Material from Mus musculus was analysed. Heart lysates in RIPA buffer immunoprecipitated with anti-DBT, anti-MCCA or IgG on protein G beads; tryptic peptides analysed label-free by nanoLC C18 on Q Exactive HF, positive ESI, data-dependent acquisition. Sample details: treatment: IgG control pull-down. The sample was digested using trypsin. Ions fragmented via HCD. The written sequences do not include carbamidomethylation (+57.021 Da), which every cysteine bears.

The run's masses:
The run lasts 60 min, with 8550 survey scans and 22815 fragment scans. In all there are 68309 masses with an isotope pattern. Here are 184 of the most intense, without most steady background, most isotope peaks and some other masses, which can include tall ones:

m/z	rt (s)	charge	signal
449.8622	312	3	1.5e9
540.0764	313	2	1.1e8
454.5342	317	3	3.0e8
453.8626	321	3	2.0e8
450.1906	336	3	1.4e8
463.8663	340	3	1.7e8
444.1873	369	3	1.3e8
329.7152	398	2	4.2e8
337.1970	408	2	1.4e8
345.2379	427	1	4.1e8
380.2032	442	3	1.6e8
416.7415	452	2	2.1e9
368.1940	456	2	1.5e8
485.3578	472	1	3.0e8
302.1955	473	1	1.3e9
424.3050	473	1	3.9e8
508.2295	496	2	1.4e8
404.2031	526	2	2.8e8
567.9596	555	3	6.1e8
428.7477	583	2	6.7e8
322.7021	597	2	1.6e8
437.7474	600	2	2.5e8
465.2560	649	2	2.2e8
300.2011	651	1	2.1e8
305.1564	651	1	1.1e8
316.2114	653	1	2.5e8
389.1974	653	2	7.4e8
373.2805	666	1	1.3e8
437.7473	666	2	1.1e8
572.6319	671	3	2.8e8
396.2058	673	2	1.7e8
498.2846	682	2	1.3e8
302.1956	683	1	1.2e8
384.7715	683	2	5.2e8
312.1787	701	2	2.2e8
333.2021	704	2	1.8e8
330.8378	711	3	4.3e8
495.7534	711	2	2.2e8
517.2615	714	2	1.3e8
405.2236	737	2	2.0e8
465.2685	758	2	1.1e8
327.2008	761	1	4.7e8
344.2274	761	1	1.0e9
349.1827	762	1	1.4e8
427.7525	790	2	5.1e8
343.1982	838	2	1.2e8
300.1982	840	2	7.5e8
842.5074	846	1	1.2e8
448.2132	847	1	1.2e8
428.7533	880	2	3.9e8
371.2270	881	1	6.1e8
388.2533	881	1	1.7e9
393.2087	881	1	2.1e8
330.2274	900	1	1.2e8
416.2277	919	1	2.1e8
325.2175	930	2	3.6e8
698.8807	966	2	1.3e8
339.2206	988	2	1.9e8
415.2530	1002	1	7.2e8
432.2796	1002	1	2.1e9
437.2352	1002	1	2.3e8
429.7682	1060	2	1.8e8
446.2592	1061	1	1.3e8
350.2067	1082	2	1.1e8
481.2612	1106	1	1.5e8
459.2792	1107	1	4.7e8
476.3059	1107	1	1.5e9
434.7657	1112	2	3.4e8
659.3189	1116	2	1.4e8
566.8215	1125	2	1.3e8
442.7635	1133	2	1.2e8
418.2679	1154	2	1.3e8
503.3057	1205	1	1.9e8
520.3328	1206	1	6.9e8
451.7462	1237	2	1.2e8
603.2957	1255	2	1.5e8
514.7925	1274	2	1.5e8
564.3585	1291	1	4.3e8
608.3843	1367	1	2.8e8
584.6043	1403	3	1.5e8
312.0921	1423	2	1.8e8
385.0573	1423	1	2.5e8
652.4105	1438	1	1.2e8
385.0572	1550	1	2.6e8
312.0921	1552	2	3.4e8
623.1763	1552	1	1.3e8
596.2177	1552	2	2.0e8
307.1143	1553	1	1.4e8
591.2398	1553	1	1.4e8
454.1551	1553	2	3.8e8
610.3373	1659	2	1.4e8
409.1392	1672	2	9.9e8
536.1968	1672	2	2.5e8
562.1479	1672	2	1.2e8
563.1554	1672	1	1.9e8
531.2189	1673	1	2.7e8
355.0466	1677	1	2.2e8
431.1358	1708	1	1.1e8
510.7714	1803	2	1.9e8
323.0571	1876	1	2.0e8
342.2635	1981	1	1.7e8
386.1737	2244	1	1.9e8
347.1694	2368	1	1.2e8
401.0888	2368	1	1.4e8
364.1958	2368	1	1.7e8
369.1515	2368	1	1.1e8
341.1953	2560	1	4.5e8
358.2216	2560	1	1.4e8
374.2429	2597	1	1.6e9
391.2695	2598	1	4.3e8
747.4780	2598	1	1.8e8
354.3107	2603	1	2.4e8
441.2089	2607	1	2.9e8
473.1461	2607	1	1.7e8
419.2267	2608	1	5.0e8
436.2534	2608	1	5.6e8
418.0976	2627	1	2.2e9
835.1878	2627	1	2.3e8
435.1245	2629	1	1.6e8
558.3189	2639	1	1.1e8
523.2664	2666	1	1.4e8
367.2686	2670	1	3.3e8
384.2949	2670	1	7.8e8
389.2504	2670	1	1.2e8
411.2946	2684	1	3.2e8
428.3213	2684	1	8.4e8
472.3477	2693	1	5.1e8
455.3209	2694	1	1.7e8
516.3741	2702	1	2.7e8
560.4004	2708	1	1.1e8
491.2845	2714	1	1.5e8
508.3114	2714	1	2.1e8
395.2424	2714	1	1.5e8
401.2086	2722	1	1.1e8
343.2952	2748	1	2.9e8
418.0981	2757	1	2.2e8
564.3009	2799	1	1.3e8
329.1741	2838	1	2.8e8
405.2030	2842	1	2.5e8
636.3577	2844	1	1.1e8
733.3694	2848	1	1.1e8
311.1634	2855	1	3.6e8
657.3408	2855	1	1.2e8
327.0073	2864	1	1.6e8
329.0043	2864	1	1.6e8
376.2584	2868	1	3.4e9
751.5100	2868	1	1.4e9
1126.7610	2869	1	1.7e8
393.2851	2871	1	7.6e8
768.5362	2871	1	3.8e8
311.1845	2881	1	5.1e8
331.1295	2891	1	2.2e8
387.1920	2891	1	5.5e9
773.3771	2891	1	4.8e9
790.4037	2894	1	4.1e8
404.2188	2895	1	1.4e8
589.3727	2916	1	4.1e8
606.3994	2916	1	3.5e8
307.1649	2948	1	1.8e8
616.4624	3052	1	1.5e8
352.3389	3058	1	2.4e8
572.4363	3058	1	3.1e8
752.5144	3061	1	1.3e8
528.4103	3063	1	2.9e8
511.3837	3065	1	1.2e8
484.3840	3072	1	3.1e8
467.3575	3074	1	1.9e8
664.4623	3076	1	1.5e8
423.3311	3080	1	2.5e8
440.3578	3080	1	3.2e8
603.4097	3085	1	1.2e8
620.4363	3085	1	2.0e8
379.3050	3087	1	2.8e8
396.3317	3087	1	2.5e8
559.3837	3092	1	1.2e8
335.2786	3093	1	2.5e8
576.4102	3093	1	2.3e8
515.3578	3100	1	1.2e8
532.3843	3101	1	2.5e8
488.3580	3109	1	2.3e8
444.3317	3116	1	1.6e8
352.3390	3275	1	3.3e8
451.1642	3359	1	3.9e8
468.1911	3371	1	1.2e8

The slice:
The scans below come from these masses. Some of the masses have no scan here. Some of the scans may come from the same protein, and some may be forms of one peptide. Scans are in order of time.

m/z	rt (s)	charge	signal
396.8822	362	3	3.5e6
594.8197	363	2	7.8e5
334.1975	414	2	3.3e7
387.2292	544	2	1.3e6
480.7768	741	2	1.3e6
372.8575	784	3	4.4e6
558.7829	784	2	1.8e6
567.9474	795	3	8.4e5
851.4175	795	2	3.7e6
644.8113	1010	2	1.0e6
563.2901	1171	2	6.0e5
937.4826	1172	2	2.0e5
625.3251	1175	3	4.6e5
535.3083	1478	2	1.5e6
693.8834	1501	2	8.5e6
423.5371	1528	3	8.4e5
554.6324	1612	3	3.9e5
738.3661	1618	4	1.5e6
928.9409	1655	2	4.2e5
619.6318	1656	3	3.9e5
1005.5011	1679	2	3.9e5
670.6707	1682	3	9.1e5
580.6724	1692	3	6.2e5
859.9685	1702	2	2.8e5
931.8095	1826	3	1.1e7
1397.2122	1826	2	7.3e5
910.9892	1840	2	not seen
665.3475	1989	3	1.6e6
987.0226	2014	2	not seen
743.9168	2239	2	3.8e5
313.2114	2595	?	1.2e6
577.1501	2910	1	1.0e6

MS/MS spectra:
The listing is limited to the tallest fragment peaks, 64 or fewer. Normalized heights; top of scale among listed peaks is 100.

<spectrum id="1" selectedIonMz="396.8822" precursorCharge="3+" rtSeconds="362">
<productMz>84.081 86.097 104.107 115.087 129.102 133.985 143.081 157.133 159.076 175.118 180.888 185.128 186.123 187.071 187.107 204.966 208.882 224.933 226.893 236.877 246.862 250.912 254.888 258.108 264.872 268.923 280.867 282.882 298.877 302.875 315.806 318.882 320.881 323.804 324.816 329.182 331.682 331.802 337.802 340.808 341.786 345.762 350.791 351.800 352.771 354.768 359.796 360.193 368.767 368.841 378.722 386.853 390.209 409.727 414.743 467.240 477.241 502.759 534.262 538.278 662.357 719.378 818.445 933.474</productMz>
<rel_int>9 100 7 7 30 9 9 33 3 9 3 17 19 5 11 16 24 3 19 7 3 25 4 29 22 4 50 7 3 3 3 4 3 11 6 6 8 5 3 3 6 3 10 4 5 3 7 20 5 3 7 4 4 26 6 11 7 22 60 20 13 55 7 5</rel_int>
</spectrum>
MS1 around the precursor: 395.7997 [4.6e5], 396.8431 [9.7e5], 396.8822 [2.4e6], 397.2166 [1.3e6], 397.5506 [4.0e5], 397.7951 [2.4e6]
Assigned peaks:
* 175.12 = y1+ +R
* 390.21 = y3+ +SQ
* 477.24 = y4+ +S
* 534.26 = y5+ +G
* 662.36 = y6+ +K
* 331.68 = y6++
* 719.38 = y7+ +G
* 360.19 = y7++
* 818.45 = y8+ +V
* 409.73 = y8++
* 933.47 = y9+ +D
* 467.24 = y9++
* 502.76 = y10++ +A
* 538.28 = y11++ +A
* 185.13 = b2+ +LA
* 157.13 = a2+
* 115.09 = internal-AA-CO
* 143.08 = internal-AA
* 159.08 = internal-AD-CO
* 186.12 = internal-GK
* 187.07 = internal-AD
* 258.11 = internal-AAD
* 84.08 = imm K-NH3
* 86.10 = imm L/I
Putative peptide: LAADVGKGSSQR
Confidence in the match: confident
From: ADP/ATP translocase 1 (Slc25a4, P48962)

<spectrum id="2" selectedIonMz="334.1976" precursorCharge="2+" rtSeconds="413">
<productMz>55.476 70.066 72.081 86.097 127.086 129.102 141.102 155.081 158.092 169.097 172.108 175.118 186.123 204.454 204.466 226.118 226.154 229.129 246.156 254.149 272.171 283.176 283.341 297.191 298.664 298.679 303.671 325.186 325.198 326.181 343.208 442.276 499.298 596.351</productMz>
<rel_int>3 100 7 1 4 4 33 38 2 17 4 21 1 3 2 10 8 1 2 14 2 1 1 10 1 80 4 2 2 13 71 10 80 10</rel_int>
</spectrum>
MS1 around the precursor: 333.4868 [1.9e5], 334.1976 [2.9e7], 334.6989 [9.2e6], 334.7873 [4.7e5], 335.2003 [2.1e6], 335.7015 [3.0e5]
Assigned peaks:
* 175.12 = y1+ +R
* 246.16 = y2+ +A
* 343.21 = y3+ +P
* 442.28 = y4+ +V
* 499.30 = y5+ +G
* 596.35 = y6+ +P
* 298.68 = y6++
* 169.10 = b2+ +AP
* 226.12 = b3+ +G
* 325.19 = b4+ +V
* 158.09 = y1-NH3+
* 229.13 = y2-NH3+
* 325.20 = y3-H2O+
* 326.18 = y3-NH3+
* 141.10 = a2+
* 297.19 = a4+
* 127.09 = internal-PG-CO
* 155.08 = internal-PG
* 254.15 = internal-PGV
* 70.07 = imm P
* 72.08 = imm V
Putative peptide: APGVPAR
Confidence in the match: confident
From: Ig-like domain-containing protein (I6L9E2)

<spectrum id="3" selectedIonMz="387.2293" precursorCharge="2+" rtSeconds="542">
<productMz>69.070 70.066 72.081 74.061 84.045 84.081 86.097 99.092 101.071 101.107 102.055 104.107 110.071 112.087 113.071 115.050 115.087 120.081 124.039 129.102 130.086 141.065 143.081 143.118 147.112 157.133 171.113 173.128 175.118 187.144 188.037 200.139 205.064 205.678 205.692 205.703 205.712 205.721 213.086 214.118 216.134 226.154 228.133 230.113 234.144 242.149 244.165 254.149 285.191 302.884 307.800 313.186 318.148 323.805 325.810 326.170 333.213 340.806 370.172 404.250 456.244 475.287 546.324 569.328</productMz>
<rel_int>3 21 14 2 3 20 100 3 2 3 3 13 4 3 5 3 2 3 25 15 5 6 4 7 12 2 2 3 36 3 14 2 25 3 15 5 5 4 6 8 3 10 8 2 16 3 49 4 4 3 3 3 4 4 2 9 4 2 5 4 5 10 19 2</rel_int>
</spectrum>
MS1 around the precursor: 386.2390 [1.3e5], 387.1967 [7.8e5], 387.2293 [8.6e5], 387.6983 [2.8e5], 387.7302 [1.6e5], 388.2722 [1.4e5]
Assigned peaks:
* 147.11 = y1+ +K
* 234.14 = y2+ +S
* 333.21 = y3+ +V
* 404.25 = y4+ +A
* 475.29 = y5+ +A
* 546.32 = y6+ +A
* 115.05 = b2+ +GG
* 228.13 = b3+ +I
* 129.10 = y1-H2O+
* 130.09 = y1-NH3+
* 216.13 = y2-H2O+
* 200.14 = a3+
* 214.12 = internal-AAA
* 242.15 = internal-GIA
* 313.19 = internal-GIAA
* 72.08 = imm V
* 84.08 = imm K-NH3
* 86.10 = imm L/I
* 101.11 = imm K
Putative peptide: GGIAAAVSK
Confidence in the match: confident
From: ADP/ATP translocase 1 (Slc25a4, P48962)

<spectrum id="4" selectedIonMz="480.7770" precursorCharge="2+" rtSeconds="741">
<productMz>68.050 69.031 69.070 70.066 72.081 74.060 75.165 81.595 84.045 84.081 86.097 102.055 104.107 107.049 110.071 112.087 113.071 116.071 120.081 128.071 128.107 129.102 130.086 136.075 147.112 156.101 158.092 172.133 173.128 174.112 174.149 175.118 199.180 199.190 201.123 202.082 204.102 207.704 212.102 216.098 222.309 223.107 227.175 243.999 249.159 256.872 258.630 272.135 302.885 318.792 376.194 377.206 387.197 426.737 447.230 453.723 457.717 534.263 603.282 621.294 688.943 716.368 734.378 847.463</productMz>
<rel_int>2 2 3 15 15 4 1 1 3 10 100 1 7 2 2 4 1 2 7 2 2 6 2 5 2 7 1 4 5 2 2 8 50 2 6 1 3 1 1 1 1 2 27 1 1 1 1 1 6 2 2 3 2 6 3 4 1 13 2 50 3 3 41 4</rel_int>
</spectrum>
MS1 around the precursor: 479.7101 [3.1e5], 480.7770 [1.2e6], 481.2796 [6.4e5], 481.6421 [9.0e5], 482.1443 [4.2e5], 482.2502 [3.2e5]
Assigned peaks:
* 175.12 = y1+ +R
* 376.19 = y3+ +SN
* 447.23 = y4+ +A
* 534.26 = y5+ +S
* 621.29 = y6+ +S
* 734.38 = y7+ +I
* 847.46 = y8+ +L
* 227.18 = b2+ +LL
* 158.09 = y1-NH3+
* 272.14 = y2-NH3+
* 258.63 = y5-H2O++
* 603.28 = y6-H2O+
* 716.37 = y7-H2O+
* 199.18 = a2+
* 173.13 = internal-IS-CO
* 201.12 = internal-IS
* 202.08 = internal-SN
* 86.10 = imm L/I
* 112.09 = imm R-NH3
Putative peptide: LLISSASNR
Confidence in the match: leaning

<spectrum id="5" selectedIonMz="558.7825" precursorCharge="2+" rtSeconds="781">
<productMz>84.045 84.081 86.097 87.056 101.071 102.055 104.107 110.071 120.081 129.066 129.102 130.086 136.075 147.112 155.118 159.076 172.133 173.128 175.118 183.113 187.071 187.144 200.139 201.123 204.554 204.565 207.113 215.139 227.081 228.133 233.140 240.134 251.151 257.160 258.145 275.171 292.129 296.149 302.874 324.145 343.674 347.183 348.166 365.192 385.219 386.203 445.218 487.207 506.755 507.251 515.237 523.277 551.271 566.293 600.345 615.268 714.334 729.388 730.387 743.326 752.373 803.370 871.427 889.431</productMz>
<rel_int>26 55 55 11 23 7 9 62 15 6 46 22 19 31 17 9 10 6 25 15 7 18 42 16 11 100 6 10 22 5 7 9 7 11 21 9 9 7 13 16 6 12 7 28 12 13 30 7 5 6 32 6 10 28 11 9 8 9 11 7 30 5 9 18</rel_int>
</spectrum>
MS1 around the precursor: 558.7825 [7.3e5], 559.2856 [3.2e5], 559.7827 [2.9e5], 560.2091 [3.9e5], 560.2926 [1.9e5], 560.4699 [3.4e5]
Assigned peaks:
* 147.11 = y1+ +K
* 275.17 = y2+ +Q
* 566.29 = y4+ +YQ
* 752.37 = y5+ +W
* 889.43 = y6+ +H
* 445.22 = y6++
* 228.13 = b2+ +NL
* 365.19 = b3+ +H
* 551.27 = b4+ +W
* 714.33 = b5+ +Y
* 129.10 = y1-H2O+
* 130.09 = y1-NH3+
* 257.16 = y2-H2O+
* 258.15 = y2-NH3+
* 385.22 = y3-H2O+
* 386.20 = y3-NH3+
* 347.18 = b3-H2O+
* 348.17 = b3-NH3+
* 87.06 = a1+
* 200.14 = a2+
* 523.28 = a4+
* 251.15 = internal-LH
* 292.13 = internal-YQ
* 296.15 = internal-HW-CO
* 324.15 = internal-HW
* 487.21 = internal-HWY
* 615.27 = internal-HWYQ
* 84.05 = imm Q-NH3
* 84.08 = imm K-NH3
* 86.10 = imm L/I
* 101.07 = imm Q
* 110.07 = imm H
* 136.08 = imm Y
Putative peptide: NLHWYQQK
Confidence in the match: confident
From: Immunoglobulin kappa variable 4-53 (Igkv4-53, A0A0G2JFC6)

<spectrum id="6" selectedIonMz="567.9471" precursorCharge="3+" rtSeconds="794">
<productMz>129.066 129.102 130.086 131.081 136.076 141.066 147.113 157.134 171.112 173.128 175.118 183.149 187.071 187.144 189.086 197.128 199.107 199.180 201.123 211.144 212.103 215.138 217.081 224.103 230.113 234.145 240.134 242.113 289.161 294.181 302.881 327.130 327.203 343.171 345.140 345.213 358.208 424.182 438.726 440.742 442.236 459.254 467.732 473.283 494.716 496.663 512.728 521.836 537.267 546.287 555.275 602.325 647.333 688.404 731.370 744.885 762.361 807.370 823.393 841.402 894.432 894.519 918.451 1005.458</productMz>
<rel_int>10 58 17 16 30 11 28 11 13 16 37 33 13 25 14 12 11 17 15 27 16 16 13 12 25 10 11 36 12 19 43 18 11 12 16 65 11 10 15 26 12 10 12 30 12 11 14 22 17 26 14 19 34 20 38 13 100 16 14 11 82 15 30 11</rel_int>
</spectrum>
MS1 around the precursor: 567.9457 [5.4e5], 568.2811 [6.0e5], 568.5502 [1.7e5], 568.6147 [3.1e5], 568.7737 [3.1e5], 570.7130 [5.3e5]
Assigned peaks:
* 147.11 = y1+ +K
* 345.21 = y3+ +PT
* 459.25 = y4+ +N
* 546.29 = y5+ +S
* 647.33 = y6+ +T
* 762.36 = y7+ +D
* 918.45 = y9+ +GV
* 187.07 = b2+ +AN[+0.9840]
* 345.14 = b4+ +GT
* 555.28 = b6+ +PI
* 841.40 = b9+ +TQG
* 129.10 = y1-H2O+
* 130.09 = y1-NH3+
* 327.20 = y3-H2O+
* 327.13 = b4-H2O+
* 424.18 = b5-H2O+
* 537.27 = b6-H2O+
* 823.39 = b9-H2O+
Putative peptide: AN[+0.9840]GTPITQGVDTSNPTK
Confidence in the match: confident
From: Ig lambda-2 chain C region (Iglc2, P01844) (or a close relative)

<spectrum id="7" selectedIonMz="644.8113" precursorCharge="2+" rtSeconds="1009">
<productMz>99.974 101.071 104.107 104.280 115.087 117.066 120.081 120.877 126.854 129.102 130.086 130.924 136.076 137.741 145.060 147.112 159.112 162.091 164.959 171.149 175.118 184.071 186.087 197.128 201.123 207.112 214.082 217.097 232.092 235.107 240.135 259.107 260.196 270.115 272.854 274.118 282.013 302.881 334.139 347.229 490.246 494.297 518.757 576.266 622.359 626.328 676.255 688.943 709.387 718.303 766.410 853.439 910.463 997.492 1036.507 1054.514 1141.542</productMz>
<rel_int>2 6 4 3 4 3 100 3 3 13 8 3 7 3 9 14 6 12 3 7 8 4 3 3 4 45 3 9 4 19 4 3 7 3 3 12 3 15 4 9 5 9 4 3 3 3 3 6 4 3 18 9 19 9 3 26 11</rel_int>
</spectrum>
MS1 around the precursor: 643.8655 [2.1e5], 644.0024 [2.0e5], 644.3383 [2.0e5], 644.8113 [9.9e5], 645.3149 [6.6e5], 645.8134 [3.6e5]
Assigned peaks:
* 147.11 = y1+ +K
* 260.20 = y2+ +L
* 347.23 = y3+ +S
* 494.30 = y4+ +F
* 622.36 = y5+ +Q
* 709.39 = y6+ +S
* 766.41 = y7+ +G
* 853.44 = y8+ +S
* 910.46 = y9+ +G
* 997.49 = y10+ +S
* 1054.51 = y11+ +G
* 1141.54 = y12+ +S
* 235.11 = b2+ +FS
* 129.10 = y1-H2O+
* 130.09 = y1-NH3+
* 490.25 = y10-H2O++
* 1036.51 = y11-H2O+
* 518.76 = y11-H2O++
* 217.10 = b2-H2O+
* 274.12 = b3-H2O+
* 207.11 = a2+
* 117.07 = internal-SG-CO
* 145.06 = internal-SG
* 201.12 = internal-SL
* 214.08 = internal-SGS-H2O
* 232.09 = internal-SGS
* 101.07 = imm Q
* 120.08 = imm F
Putative peptide: FSGSGSGSQFSLK
Confidence in the match: leaning

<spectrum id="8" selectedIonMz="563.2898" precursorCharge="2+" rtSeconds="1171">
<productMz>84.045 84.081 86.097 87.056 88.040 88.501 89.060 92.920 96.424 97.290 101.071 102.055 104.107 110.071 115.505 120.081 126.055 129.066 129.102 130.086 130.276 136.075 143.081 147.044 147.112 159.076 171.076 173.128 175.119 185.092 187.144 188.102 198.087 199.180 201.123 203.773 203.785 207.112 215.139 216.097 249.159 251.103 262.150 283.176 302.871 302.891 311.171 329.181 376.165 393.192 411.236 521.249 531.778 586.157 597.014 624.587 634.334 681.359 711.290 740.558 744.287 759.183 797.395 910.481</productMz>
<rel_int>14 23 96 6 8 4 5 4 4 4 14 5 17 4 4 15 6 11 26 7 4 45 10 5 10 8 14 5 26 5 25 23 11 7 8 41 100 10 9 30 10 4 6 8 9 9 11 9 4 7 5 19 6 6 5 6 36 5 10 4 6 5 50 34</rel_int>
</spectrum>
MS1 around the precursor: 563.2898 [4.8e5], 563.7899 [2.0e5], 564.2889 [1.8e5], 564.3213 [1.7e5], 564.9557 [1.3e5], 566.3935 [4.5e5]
Assigned peaks:
* 175.12 = y1+ +R
* 262.15 = y2+ +S
* 393.19 = y3+ +M
* 521.25 = y4+ +Q
* 634.33 = y5+ +L
* 797.40 = y6+ +Y
* 910.48 = y7+ +L
* 216.10 = b2+ +NT
* 329.18 = b3+ +L
* 376.17 = y3-NH3+
* 198.09 = b2-H2O+
* 311.17 = b3-H2O+
* 87.06 = a1+
* 188.10 = a2+
* 187.14 = internal-TL-CO
* 215.14 = internal-TL
* 84.05 = imm Q-NH3
* 86.10 = imm L/I
* 101.07 = imm Q
* 136.08 = imm Y
Putative peptide: NTLYLQMSR
Confidence in the match: confident
From: B9-scFv (Igh-V7183, A2NN81)

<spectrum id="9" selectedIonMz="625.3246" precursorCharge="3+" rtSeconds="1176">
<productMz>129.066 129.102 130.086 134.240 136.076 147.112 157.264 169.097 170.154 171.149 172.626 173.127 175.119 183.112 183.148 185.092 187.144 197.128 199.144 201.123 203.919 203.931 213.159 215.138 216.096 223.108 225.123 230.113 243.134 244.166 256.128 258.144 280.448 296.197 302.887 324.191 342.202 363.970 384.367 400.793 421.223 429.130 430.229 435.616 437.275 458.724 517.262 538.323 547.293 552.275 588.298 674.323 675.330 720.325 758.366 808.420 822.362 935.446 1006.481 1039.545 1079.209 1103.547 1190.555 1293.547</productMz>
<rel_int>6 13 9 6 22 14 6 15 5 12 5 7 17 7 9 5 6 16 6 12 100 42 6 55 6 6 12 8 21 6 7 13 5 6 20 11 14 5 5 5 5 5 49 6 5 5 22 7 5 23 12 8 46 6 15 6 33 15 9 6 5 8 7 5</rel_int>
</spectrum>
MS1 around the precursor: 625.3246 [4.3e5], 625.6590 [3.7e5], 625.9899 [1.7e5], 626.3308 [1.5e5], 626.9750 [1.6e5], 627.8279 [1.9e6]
Assigned peaks:
* 147.11 = y1+ +K
* 430.23 = y4+ +PGE
* 517.26 = y5+ +S
* 588.30 = y6+ +A
* 822.36 = y8+ +M[+31.9898]A
* 935.45 = y9+ +L
* 1006.48 = y10+ +A
* 1103.55 = y11+ +P
* 552.28 = y11++
* 1190.56 = y12+ +S
* 243.13 = b2+ +EI
* 342.20 = b3+ +V
* 129.10 = y1-H2O+
* 130.09 = y1-NH3+
* 258.14 = y2-H2O+
* 758.37 = y15-NH3++
* 225.12 = b2-H2O+
* 324.19 = b3-H2O+
* 437.28 = b4-H2O+
* 538.32 = b5-H2O+
* 215.14 = a2+
* 169.10 = internal-PA
* 185.09 = internal-SP
* 213.16 = internal-IV
* 216.10 = internal-QS
* 230.11 = internal-TQ
* 256.13 = internal-SPA
Putative peptide: EIVLTQSPALM[+31.9898]AASPGEK
Confidence in the match: fairly confident
From: Immunoglobulin kappa variable 4-53 (Igkv4-53, A0A0G2JFC6)

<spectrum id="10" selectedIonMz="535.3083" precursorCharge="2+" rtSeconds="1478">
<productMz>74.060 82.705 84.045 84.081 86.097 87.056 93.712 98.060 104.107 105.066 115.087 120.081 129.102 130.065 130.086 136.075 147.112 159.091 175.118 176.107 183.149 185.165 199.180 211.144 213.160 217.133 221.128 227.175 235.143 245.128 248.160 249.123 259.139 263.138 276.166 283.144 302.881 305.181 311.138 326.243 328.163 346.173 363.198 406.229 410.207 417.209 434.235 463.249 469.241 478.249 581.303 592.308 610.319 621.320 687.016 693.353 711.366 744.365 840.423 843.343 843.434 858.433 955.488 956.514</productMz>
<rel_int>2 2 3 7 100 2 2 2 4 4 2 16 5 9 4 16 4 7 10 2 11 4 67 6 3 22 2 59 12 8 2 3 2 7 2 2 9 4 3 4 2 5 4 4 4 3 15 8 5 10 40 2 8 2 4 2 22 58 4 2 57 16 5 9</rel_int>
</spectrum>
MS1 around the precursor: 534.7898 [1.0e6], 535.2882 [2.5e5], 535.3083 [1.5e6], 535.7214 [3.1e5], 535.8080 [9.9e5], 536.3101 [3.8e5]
Assigned peaks:
* 175.12 = y1+ +R
* 276.17 = y2+ +T
* 363.20 = y3+ +S
* 434.24 = y4+ +A
* 581.30 = y5+ +F
* 744.37 = y6+ +Y
* 843.43 = y7+ +V
* 956.51 = y8+ +L
* 227.18 = b2+ +LL
* 326.24 = b3+ +V
* 259.14 = y2-NH3+
* 346.17 = y3-NH3+
* 417.21 = y4-NH3+
* 199.18 = a2+
* 185.17 = internal-LV-CO
* 213.16 = internal-LV
* 235.14 = internal-VY-CO
* 263.14 = internal-VY
* 283.14 = internal-YF-CO
* 311.14 = internal-YF
* 410.21 = internal-VYF
* 74.06 = imm T
* 86.10 = imm L/I
* 120.08 = imm F
* 136.08 = imm Y
Putative peptide: LLVYFASTR
Confidence in the match: fairly confident
From: Immunoglobulin kappa chain variable 8-24 (Igkv8-24, A0A140T8P5)

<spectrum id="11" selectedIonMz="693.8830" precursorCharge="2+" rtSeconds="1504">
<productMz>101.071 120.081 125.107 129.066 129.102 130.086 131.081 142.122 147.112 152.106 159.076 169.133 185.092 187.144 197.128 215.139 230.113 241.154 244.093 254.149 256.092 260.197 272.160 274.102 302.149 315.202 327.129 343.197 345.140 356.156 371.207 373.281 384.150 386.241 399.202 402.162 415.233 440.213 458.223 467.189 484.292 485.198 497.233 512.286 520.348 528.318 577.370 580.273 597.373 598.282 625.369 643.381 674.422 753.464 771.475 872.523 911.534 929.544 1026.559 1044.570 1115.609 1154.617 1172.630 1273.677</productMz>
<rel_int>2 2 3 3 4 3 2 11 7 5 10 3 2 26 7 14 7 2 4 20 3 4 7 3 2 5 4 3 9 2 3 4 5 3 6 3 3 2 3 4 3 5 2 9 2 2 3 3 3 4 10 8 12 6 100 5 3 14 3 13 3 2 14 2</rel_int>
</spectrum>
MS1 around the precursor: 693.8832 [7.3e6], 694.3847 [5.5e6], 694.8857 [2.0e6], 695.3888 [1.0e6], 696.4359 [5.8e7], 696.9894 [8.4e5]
Assigned peaks:
* 147.11 = y1+ +K
* 260.20 = y2+ +L
* 373.28 = y3+ +L
* 520.35 = y4+ +F
* 577.37 = y5+ +G
* 674.42 = y6+ +P
* 771.48 = y7+ +P
* 386.24 = y7++
* 872.52 = y8+ +T
* 929.54 = y9+ +G
* 1044.57 = y10+ +D
* 1115.61 = y11+ +A
* 1172.63 = y12+ +G
* 1273.68 = y13+ +T
* 215.14 = b2+ +LT
* 272.16 = b3+ +G
* 343.20 = b4+ +A
* 458.22 = b5+ +D
* 129.10 = y1-H2O+
* 130.09 = y1-NH3+
* 911.53 = y9-H2O+
* 1026.56 = y10-H2O+
* 1154.62 = y12-H2O+
* 197.13 = b2-H2O+
* 254.15 = b3-H2O+
* 440.21 = b5-H2O+
* 497.23 = b6-H2O+
* 598.28 = b7-H2O+
* 187.14 = a2+
* 315.20 = a4+
* 101.07 = internal-GA-CO
* 129.07 = internal-GA
* 131.08 = internal-TG-CO
* 159.08 = internal-TG
* 230.11 = internal-TGA
* 244.09 = internal-GAD
* 256.09 = internal-DGT-H2O
* 274.10 = internal-DGT
* 302.15 = internal-PGF
* 345.14 = internal-TGAD
* 399.20 = internal-PPGF
* 415.23 = internal-PGFL
* 512.29 = internal-PPGFL
* 528.32 = internal-PGFLL
* 625.37 = internal-PPGFLL
* 120.08 = imm F
Putative peptide: LTGADGTPPGFLLK
Confidence in the match: confident
From: Mitochondrial 2-oxoglutarate/malate carrier protein (Slc25a11, Q9CR62)

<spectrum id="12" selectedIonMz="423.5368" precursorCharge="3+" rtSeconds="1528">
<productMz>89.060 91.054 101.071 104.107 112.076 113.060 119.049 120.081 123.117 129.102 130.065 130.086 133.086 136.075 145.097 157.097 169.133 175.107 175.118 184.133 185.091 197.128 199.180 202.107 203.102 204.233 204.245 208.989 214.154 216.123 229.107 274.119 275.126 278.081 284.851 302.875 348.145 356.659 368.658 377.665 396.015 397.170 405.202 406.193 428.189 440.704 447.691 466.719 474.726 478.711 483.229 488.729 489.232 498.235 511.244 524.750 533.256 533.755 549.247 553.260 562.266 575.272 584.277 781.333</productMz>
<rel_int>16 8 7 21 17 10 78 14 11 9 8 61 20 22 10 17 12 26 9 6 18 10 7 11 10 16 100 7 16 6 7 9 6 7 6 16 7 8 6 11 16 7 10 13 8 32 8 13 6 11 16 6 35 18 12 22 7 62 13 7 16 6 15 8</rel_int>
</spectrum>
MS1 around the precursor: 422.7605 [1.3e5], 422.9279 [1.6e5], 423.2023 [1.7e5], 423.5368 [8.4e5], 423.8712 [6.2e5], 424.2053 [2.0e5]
Assigned peaks: no assignments
Putative peptide: unknown

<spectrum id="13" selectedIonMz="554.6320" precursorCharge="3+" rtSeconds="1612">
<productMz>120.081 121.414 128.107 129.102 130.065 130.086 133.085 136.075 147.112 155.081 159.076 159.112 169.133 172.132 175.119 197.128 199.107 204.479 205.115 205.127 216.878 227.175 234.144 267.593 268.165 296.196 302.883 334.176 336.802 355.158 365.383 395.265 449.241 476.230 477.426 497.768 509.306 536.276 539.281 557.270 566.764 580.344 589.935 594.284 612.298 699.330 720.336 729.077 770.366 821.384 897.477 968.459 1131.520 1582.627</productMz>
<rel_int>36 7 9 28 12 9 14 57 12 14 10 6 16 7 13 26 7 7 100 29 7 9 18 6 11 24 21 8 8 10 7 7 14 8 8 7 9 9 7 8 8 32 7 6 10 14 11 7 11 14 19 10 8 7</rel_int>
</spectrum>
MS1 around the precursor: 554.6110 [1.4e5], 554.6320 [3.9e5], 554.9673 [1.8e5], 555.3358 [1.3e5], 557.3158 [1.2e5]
Assigned peaks:
* 147.11 = y1+ +K
* 234.14 = y2+ +S
* 612.30 = y5+ +YSQ
* 699.33 = y6+ +S
* 770.37 = y7+ +A
* 197.13 = b2+ +[+26.0157]-AV
* 296.20 = b3+ +V
* 395.27 = b4+ +V
* 509.31 = b5+ +N
* 580.34 = b6+ +A
* 129.10 = y1-H2O+
* 130.09 = y1-NH3+
* 594.28 = y5-H2O+
* 169.13 = a2+
* 136.08 = imm Y
Putative peptide: [+26.0157]-AVVVNAAQLASYSQSK
Confidence in the match: fairly confident
From: Mitochondrial 2-oxoglutarate/malate carrier protein (Slc25a11, Q9CR62)

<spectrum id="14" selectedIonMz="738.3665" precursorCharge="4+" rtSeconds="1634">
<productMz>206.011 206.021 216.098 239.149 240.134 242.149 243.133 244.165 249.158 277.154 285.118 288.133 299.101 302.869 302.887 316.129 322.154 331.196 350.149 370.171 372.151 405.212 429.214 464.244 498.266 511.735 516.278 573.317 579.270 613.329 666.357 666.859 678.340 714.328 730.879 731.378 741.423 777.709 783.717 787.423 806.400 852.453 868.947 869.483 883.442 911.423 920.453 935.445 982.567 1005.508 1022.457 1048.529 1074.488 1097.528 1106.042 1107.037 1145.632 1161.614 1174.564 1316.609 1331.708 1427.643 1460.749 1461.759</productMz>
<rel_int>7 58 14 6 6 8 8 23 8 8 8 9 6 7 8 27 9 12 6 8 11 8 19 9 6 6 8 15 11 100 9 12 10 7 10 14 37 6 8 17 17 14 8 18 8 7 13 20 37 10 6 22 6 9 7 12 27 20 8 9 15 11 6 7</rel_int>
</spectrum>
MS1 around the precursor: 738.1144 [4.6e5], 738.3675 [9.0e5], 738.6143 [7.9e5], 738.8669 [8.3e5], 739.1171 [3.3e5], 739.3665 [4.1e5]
Assigned peaks:
* 244.17 = y2+ +PK
* 331.20 = y3+ +S
* 516.28 = y5+ +GQ
* 613.33 = y6+ +P
* 741.42 = y7+ +K
* 869.48 = y8+ +Q
* 982.57 = y9+ +L
* 883.44 = y23+++
* 935.45 = b25+++
* 498.27 = y5-H2O+
* 852.45 = y8-NH3+
* 285.12 = b3-H2O+
* 372.15 = b4-H2O+
* 370.17 = internal-PGQS
Putative peptide: SSQSVVHSNGNTYLEW[+31.9898]FLQKPGQSPK
Confidence in the match: doubtful
From: B9-scFv (Igh-V7183, A2NN81), if the peptide is right

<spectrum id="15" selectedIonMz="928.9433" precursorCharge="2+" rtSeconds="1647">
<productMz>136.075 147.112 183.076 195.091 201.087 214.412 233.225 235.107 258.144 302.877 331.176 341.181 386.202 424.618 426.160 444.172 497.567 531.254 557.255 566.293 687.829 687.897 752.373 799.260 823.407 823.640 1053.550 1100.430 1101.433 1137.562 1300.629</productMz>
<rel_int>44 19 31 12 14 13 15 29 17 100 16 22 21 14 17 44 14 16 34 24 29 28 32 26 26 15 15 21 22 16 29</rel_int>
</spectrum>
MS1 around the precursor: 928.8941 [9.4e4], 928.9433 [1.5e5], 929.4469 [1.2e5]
Assigned peaks:
* 147.11 = y1+ +K
* 566.29 = y4+ +YQQ
* 752.37 = y5+ +W
* 823.41 = y6+ +A
* 1137.56 = y9+ +SNL
* 1300.63 = y10+ +Y
* 201.09 = b2+ +[+42.0106]-AS
* 444.17 = b4+ +EN
* 557.26 = b5+ +I
* 258.14 = y2-NH3+
* 386.20 = y3-NH3+
* 183.08 = b2-H2O+
* 426.16 = b4-H2O+
* 136.08 = imm Y
Putative peptide: [+42.0106]-ASENIYSNLAWYQQK
Confidence in the match: fairly confident
From: Igk protein (Igk, I6L958)

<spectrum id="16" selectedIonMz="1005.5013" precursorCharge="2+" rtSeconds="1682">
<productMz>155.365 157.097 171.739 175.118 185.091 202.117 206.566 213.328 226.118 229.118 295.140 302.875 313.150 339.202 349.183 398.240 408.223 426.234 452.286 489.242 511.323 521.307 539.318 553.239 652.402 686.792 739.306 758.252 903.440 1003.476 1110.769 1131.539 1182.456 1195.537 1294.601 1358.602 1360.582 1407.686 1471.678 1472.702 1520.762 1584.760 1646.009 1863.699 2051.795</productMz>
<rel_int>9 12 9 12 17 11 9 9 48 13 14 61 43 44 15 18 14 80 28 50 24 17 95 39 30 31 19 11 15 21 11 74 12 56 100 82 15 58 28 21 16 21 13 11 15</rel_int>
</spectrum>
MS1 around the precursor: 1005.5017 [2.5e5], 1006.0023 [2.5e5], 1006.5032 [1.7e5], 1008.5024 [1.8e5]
Assigned peaks:
* 175.12 = y1+ +R
* 349.18 = y3+ +SS
* 553.24 = y5+ +GM[+15.9949]
* 739.31 = y7+ +AD
* 1195.54 = y12+
* 1358.60 = y13+ +Y
* 1471.68 = y14+ +I
* 1584.76 = y15+ +L
* 185.09 = b2+ +SP
* 313.15 = b3+ +Q
* 426.23 = b4+ +L
* 539.32 = b5+ +L
* 652.40 = b6+ +I
* 489.24 = y5-CH4SO+
* 1003.48 = y10-CH4SO+
* 1131.54 = y12-CH4SO+
* 1294.60 = y13-CH4SO+
* 1407.69 = y14-CH4SO+
* 1520.76 = y15-CH4SO+
* 295.14 = b3-H2O+
* 408.22 = b4-H2O+
* 521.31 = b5-H2O+
* 157.10 = a2+
* 398.24 = a4+
* 511.32 = a5+
* 226.12 = internal-PQ
* 339.20 = internal-PQL
* 452.29 = internal-PQLL
Putative peptide: SPQLLIYGATNLADGM[+15.9949]SSR
Confidence in the match: confident
From: Immunoglobulin kappa chain variable 12-89 (Igkv12-89, A0A0G2JGW8)

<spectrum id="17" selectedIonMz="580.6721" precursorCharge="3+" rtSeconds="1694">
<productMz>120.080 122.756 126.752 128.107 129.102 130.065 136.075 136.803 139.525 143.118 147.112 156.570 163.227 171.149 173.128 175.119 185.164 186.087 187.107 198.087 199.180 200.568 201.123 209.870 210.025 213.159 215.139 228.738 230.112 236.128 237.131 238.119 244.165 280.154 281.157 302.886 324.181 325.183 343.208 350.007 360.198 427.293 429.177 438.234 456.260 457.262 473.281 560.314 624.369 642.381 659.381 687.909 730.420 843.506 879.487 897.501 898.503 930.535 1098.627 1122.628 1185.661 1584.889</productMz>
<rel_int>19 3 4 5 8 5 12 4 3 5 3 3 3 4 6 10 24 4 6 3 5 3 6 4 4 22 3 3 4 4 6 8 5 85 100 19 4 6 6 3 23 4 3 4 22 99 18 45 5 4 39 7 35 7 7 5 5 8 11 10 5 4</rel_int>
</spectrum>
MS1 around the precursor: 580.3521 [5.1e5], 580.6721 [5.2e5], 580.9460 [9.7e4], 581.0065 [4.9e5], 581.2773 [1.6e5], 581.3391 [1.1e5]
Assigned peaks:
* 175.12 = y1+ +R
* 360.20 = y3+ +GQ
* 473.28 = y4+ +L
* 560.31 = y5+ +S
* 659.38 = y6+ +V
* 730.42 = y7+ +A
* 843.51 = y8+ +L
* 930.54 = y9+ +S
* 1098.63 = y11+ +PA
* 1185.66 = y12+ +S
* 213.16 = b2+ +IV
* 427.29 = b4+ +LT
* 642.38 = b6+ +QS
* 897.50 = b9+ +PAS
* 456.26 = y4-NH3+
* 457.26 = y9-NH3++
* 624.37 = b6-H2O+
* 879.49 = b9-H2O+
* 185.16 = a2+
* 173.13 = internal-SL-CO
* 186.09 = internal-GQ
* 187.11 = internal-VS
* 201.12 = internal-SL
* 215.14 = internal-LT
* 230.11 = internal-TQ
* 898.50 = b9+ 13C
Putative peptide: IVLTQSPASLAVSLGQR
Confidence in the match: confident
From: Ig kappa chain V-III region ABPC 22/PC 9245 (P01662)

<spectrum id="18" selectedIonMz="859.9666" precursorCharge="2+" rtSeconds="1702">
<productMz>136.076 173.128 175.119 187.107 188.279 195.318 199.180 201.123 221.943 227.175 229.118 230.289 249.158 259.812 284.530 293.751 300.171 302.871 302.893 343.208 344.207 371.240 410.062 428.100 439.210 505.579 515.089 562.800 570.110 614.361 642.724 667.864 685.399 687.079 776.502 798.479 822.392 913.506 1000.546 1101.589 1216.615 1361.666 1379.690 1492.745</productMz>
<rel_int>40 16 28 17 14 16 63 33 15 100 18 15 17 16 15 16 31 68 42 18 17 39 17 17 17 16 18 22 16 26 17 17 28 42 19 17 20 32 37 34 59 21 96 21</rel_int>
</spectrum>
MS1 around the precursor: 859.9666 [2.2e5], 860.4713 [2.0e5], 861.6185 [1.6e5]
Assigned peaks:
* 175.12 = y1+ +R
* 371.24 = y3+ +PV
* 614.36 = y6+ +SGV
* 685.40 = y7+ +A
* 798.48 = y8+ +L
* 913.51 = y9+ +N[+0.9840]
* 1000.55 = y10+ +S
* 1101.59 = y11+ +T
* 1216.62 = y12+ +D
* 1379.69 = y13+ +Y
* 227.18 = b2+ +LL
* 1361.67 = y13-H2O+
* 199.18 = a2+
* 201.12 = internal-N[+0.9840]L-CO
* 229.12 = internal-N[+0.9840]L
* 136.08 = imm Y
Putative peptide: LLIYDTSN[+0.9840]LASGVPVR
Confidence in the match: confident
From: a variant or close relative of Ig-like domain-containing protein (Q5XFY8)

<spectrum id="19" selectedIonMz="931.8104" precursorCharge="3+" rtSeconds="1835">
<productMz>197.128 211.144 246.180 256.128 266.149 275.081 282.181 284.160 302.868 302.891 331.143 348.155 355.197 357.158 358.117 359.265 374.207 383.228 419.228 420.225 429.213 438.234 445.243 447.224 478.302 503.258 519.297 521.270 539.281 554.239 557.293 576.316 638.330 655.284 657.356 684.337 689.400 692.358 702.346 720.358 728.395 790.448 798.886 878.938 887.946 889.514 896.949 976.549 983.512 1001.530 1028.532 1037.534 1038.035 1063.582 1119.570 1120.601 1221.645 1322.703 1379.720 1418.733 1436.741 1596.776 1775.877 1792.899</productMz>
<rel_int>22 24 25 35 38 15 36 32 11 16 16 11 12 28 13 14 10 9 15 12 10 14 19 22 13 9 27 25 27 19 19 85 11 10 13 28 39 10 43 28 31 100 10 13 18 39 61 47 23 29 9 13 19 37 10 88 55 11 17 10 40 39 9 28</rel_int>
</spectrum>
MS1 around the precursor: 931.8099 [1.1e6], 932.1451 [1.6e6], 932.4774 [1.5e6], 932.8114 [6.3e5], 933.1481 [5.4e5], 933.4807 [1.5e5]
Assigned peaks:
* 246.18 = y2+ +VK
* 359.27 = y3+ +L
* 519.30 = y4+ +C
* 576.32 = y5+ +G
* 689.40 = y6+ +L
* 790.45 = y7+ +T
* 889.51 = y8+ +V
* 976.55 = y9+ +S
* 1063.58 = y10+ +S
* 1120.60 = y11+ +G
* 1221.65 = y12+ +T
* 1322.70 = y13+ +T
* 1379.72 = y14+ +G
* 1436.74 = y15+ +G
* 1596.78 = y16+ +C
* 798.89 = y16++
* 1792.90 = y18+ +PV
* 896.95 = y18++
* 1037.53 = y21++ +PLA
* 557.29 = b6+
* 720.36 = b7+ +Y
* 1001.53 = b10+ +PLA
* 1418.73 = y15-H2O+
* 1775.88 = y18-NH3+
* 887.95 = y18-H2O++
* 1028.53 = y21-H2O++
* 256.13 = b3-H2O+
* 539.28 = b6-H2O+
* 702.35 = b7-H2O+
* 983.51 = b10-H2O+
* 692.36 = a7+
* 197.13 = internal-PV
* 211.14 = internal-PL
* 266.15 = internal-PSV-H2O
* 275.08 = internal-CGG
* 282.18 = internal-PLA
* 284.16 = internal-PSV
* 331.14 = internal-LGC
* 355.20 = internal-APSV
* 357.16 = internal-PVC
* 374.21 = internal-YPL
* 445.24 = internal-YPLA
* 447.22 = internal-PSVY
* 478.30 = internal-PLAPV
* 638.33 = internal-PLAPVC
* 657.36 = internal-PSVYPL
* 1038.04 = y21++ 13C
Putative peptide: TTAPSVYPLAPVCGGTTGSSVTLGCLVK
Confidence in the match: confident
From: Ig-like domain-containing protein (Q9D8L4)

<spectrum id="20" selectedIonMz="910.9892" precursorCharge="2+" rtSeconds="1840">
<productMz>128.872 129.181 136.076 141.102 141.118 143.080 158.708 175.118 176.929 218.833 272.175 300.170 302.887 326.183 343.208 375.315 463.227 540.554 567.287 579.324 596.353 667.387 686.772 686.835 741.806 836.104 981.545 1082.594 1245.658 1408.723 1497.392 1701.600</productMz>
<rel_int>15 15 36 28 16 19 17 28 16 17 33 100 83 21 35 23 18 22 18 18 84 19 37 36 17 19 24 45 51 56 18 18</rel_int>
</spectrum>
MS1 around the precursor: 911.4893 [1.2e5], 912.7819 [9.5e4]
Relative to scan 2, the neutral mass is about 1153.58 Da heavier. The peaks in common include that scan's y1+, y3+ and y6+.
Assigned peaks:
* 175.12 = y1+ +R
* 343.21 = y3+ +PA
* 596.35 = y6+ +PGV
* 667.39 = y7+ +A
* 981.55 = y10+ +SNL
* 1082.59 = y11+ +T
* 1245.66 = y12+ +Y
* 1408.72 = y13+ +Y
* 300.17 = b2+ +LW
* 326.18 = y3-NH3+
* 579.32 = y6-NH3+
* 272.18 = a2+
* 136.08 = imm Y
Putative peptide: LWIYYTSNLAPGVPAR
Confidence in the match: confident
From: Ig-like domain-containing protein (I6L9E2)

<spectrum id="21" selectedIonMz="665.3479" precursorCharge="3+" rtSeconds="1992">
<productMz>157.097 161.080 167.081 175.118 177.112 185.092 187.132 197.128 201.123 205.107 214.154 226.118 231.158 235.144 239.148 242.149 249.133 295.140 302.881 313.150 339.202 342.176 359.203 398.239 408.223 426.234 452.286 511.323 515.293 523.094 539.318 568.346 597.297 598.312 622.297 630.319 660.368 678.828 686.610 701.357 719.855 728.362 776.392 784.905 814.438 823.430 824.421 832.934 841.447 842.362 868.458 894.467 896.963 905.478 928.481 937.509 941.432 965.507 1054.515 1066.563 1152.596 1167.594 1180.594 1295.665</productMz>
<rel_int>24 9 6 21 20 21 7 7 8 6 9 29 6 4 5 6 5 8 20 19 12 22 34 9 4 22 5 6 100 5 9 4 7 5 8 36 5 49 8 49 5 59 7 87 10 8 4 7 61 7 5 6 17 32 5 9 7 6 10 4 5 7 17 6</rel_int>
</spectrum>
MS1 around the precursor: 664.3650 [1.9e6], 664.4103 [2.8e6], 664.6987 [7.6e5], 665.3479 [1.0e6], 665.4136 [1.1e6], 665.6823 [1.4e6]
Assigned peaks: no assignments
Putative peptide: no peptide assigned

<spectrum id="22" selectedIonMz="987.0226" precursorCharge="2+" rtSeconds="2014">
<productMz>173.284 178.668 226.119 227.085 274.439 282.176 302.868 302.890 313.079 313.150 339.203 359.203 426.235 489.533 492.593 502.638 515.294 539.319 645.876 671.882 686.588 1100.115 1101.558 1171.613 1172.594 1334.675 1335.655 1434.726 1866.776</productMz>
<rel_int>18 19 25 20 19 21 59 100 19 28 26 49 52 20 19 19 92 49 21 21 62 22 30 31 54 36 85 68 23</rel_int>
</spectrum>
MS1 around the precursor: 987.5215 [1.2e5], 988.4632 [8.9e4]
Assigned peaks:
* 359.20 = y3+ +PSR
* 515.29 = y5+ +GV
* 1101.56 = y11+
* 1172.59 = y12+ +A
* 1335.66 = y13+ +Y
* 1434.73 = y14+ +V
* 313.15 = b3+ +SPQ
* 426.24 = b4+ +L
* 539.32 = b5+ +L
* 226.12 = internal-PQ
* 339.20 = internal-PQL
Putative peptide: SPQLLVYAATN[+0.9840]LADGVPSR
Confidence in the match: leaning
From: Igk protein (Igk, I6L958), if the peptide is right

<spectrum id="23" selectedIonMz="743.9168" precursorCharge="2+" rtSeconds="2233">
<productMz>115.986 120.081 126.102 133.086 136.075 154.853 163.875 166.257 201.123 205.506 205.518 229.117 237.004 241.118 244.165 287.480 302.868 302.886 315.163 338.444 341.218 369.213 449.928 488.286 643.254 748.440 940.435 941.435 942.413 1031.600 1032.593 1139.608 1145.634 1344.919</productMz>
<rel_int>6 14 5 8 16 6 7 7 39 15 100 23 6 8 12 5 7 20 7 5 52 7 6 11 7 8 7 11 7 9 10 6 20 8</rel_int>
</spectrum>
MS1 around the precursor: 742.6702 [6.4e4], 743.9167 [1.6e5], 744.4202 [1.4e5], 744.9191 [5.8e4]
Assigned peaks:
* 244.17 = y2+ +PK
* 341.22 = y3+ +P
* 488.29 = y4+ +F
* 748.44 = y6+ +FI
* 1031.60 = y9+ +PSV
* 1145.63 = y11+ +GG
* 229.12 = b2+ +DL
* 201.12 = a2+
* 120.08 = imm F
Putative peptide: DLLGGPSVFIFPPK
Confidence in the match: confident
From: Ig-like domain-containing protein (Q9D8L4)

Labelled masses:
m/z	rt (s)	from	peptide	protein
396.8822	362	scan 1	LAADVGKGSSQR	Slc25a4
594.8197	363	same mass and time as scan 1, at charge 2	LAADVGKGSSQR	Slc25a4
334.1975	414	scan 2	APGVPAR	Ig-like domain-containing protein (I6L9E2)
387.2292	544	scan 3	GGIAAAVSK	Slc25a4
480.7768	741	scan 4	LLISSASNR (uncertain)	-
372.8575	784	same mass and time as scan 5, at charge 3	NLHWYQQK	Igkv4-53
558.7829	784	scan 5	NLHWYQQK	Igkv4-53
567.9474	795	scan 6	AN[+0.9840]GTPITQGVDTSNPTK	Iglc2 (or a close relative)
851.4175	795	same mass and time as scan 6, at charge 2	AN[+0.9840]GTPITQGVDTSNPTK	Iglc2 (or a close relative)
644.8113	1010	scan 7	FSGSGSGSQFSLK (uncertain)	-
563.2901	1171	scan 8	NTLYLQMSR	B9-scFv (A2NN81)
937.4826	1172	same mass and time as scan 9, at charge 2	EIVLTQSPALM[+31.9898]AASPGEK	Igkv4-53
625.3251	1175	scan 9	EIVLTQSPALM[+31.9898]AASPGEK	Igkv4-53
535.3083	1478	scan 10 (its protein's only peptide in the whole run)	LLVYFASTR	Igkv8-24 (rests on one peptide)
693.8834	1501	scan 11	LTGADGTPPGFLLK	Slc25a11
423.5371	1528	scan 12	unassigned	-
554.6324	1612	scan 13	[+26.0157]-AVVVNAAQLASYSQSK	Slc25a11
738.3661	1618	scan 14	SSQSVVHSNGNTYLEW[+31.9898]FLQKPGQSPK (only a guess)	B9-scFv (A2NN81), if the peptide is right
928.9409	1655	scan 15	[+42.0106]-ASENIYSNLAWYQQK	Igk
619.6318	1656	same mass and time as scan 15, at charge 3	[+42.0106]-ASENIYSNLAWYQQK	Igk
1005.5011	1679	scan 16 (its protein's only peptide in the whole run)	SPQLLIYGATNLADGM[+15.9949]SSR	Igkv12-89 (rests on one peptide)
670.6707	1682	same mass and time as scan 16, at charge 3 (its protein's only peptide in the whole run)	SPQLLIYGATNLADGM[+15.9949]SSR	Igkv12-89 (rests on one peptide)
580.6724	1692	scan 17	IVLTQSPASLAVSLGQR	Ig kappa chain V-III region ABPC 22/PC 9245 (P01662)
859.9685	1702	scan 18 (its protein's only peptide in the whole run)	LLIYDTSN[+0.9840]LASGVPVR	a variant or close relative of Ig-like domain-containing protein (Q5XFY8) (rests on one peptide)
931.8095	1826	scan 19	TTAPSVYPLAPVCGGTTGSSVTLGCLVK	Ig-like domain-containing protein (Q9D8L4)
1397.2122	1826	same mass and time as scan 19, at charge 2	TTAPSVYPLAPVCGGTTGSSVTLGCLVK	Ig-like domain-containing protein (Q9D8L4)
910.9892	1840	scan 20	LWIYYTSNLAPGVPAR	Ig-like domain-containing protein (I6L9E2)
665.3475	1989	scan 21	unassigned	-
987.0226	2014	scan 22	SPQLLVYAATN[+0.9840]LADGVPSR (uncertain)	Igk, if the peptide is right
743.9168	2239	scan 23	DLLGGPSVFIFPPK	Ig-like domain-containing protein (Q9D8L4)
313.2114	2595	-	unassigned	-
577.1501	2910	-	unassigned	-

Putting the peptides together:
- Scans 1 and 3: 2 peptides of ADP/ATP translocase 1 (Slc25a4, P48962). These scans cover residues 15-23 and 141-152 of its 298 residues.
- Scans 2 and 20: 2 peptides of Ig-like domain-containing protein (I6L9E2). These scans cover residues 67-82 of its 235 residues.
- Scans 5 and 9: 2 peptides of Immunoglobulin kappa variable 4-53 (Igkv4-53, A0A0G2JFC6). These scans cover residues 23-40 and 55-62 of its 119 residues.
- Scans 11 and 13: 2 peptides of Mitochondrial 2-oxoglutarate/malate carrier protein (Slc25a11, Q9CR62). These scans cover residues 109-122 and 191-206 of its 314 residues.
- Scans 19 and 23: 2 peptides of Ig-like domain-containing protein (Q9D8L4). These scans cover residues 141-168 and 259-272 of its 473 residues.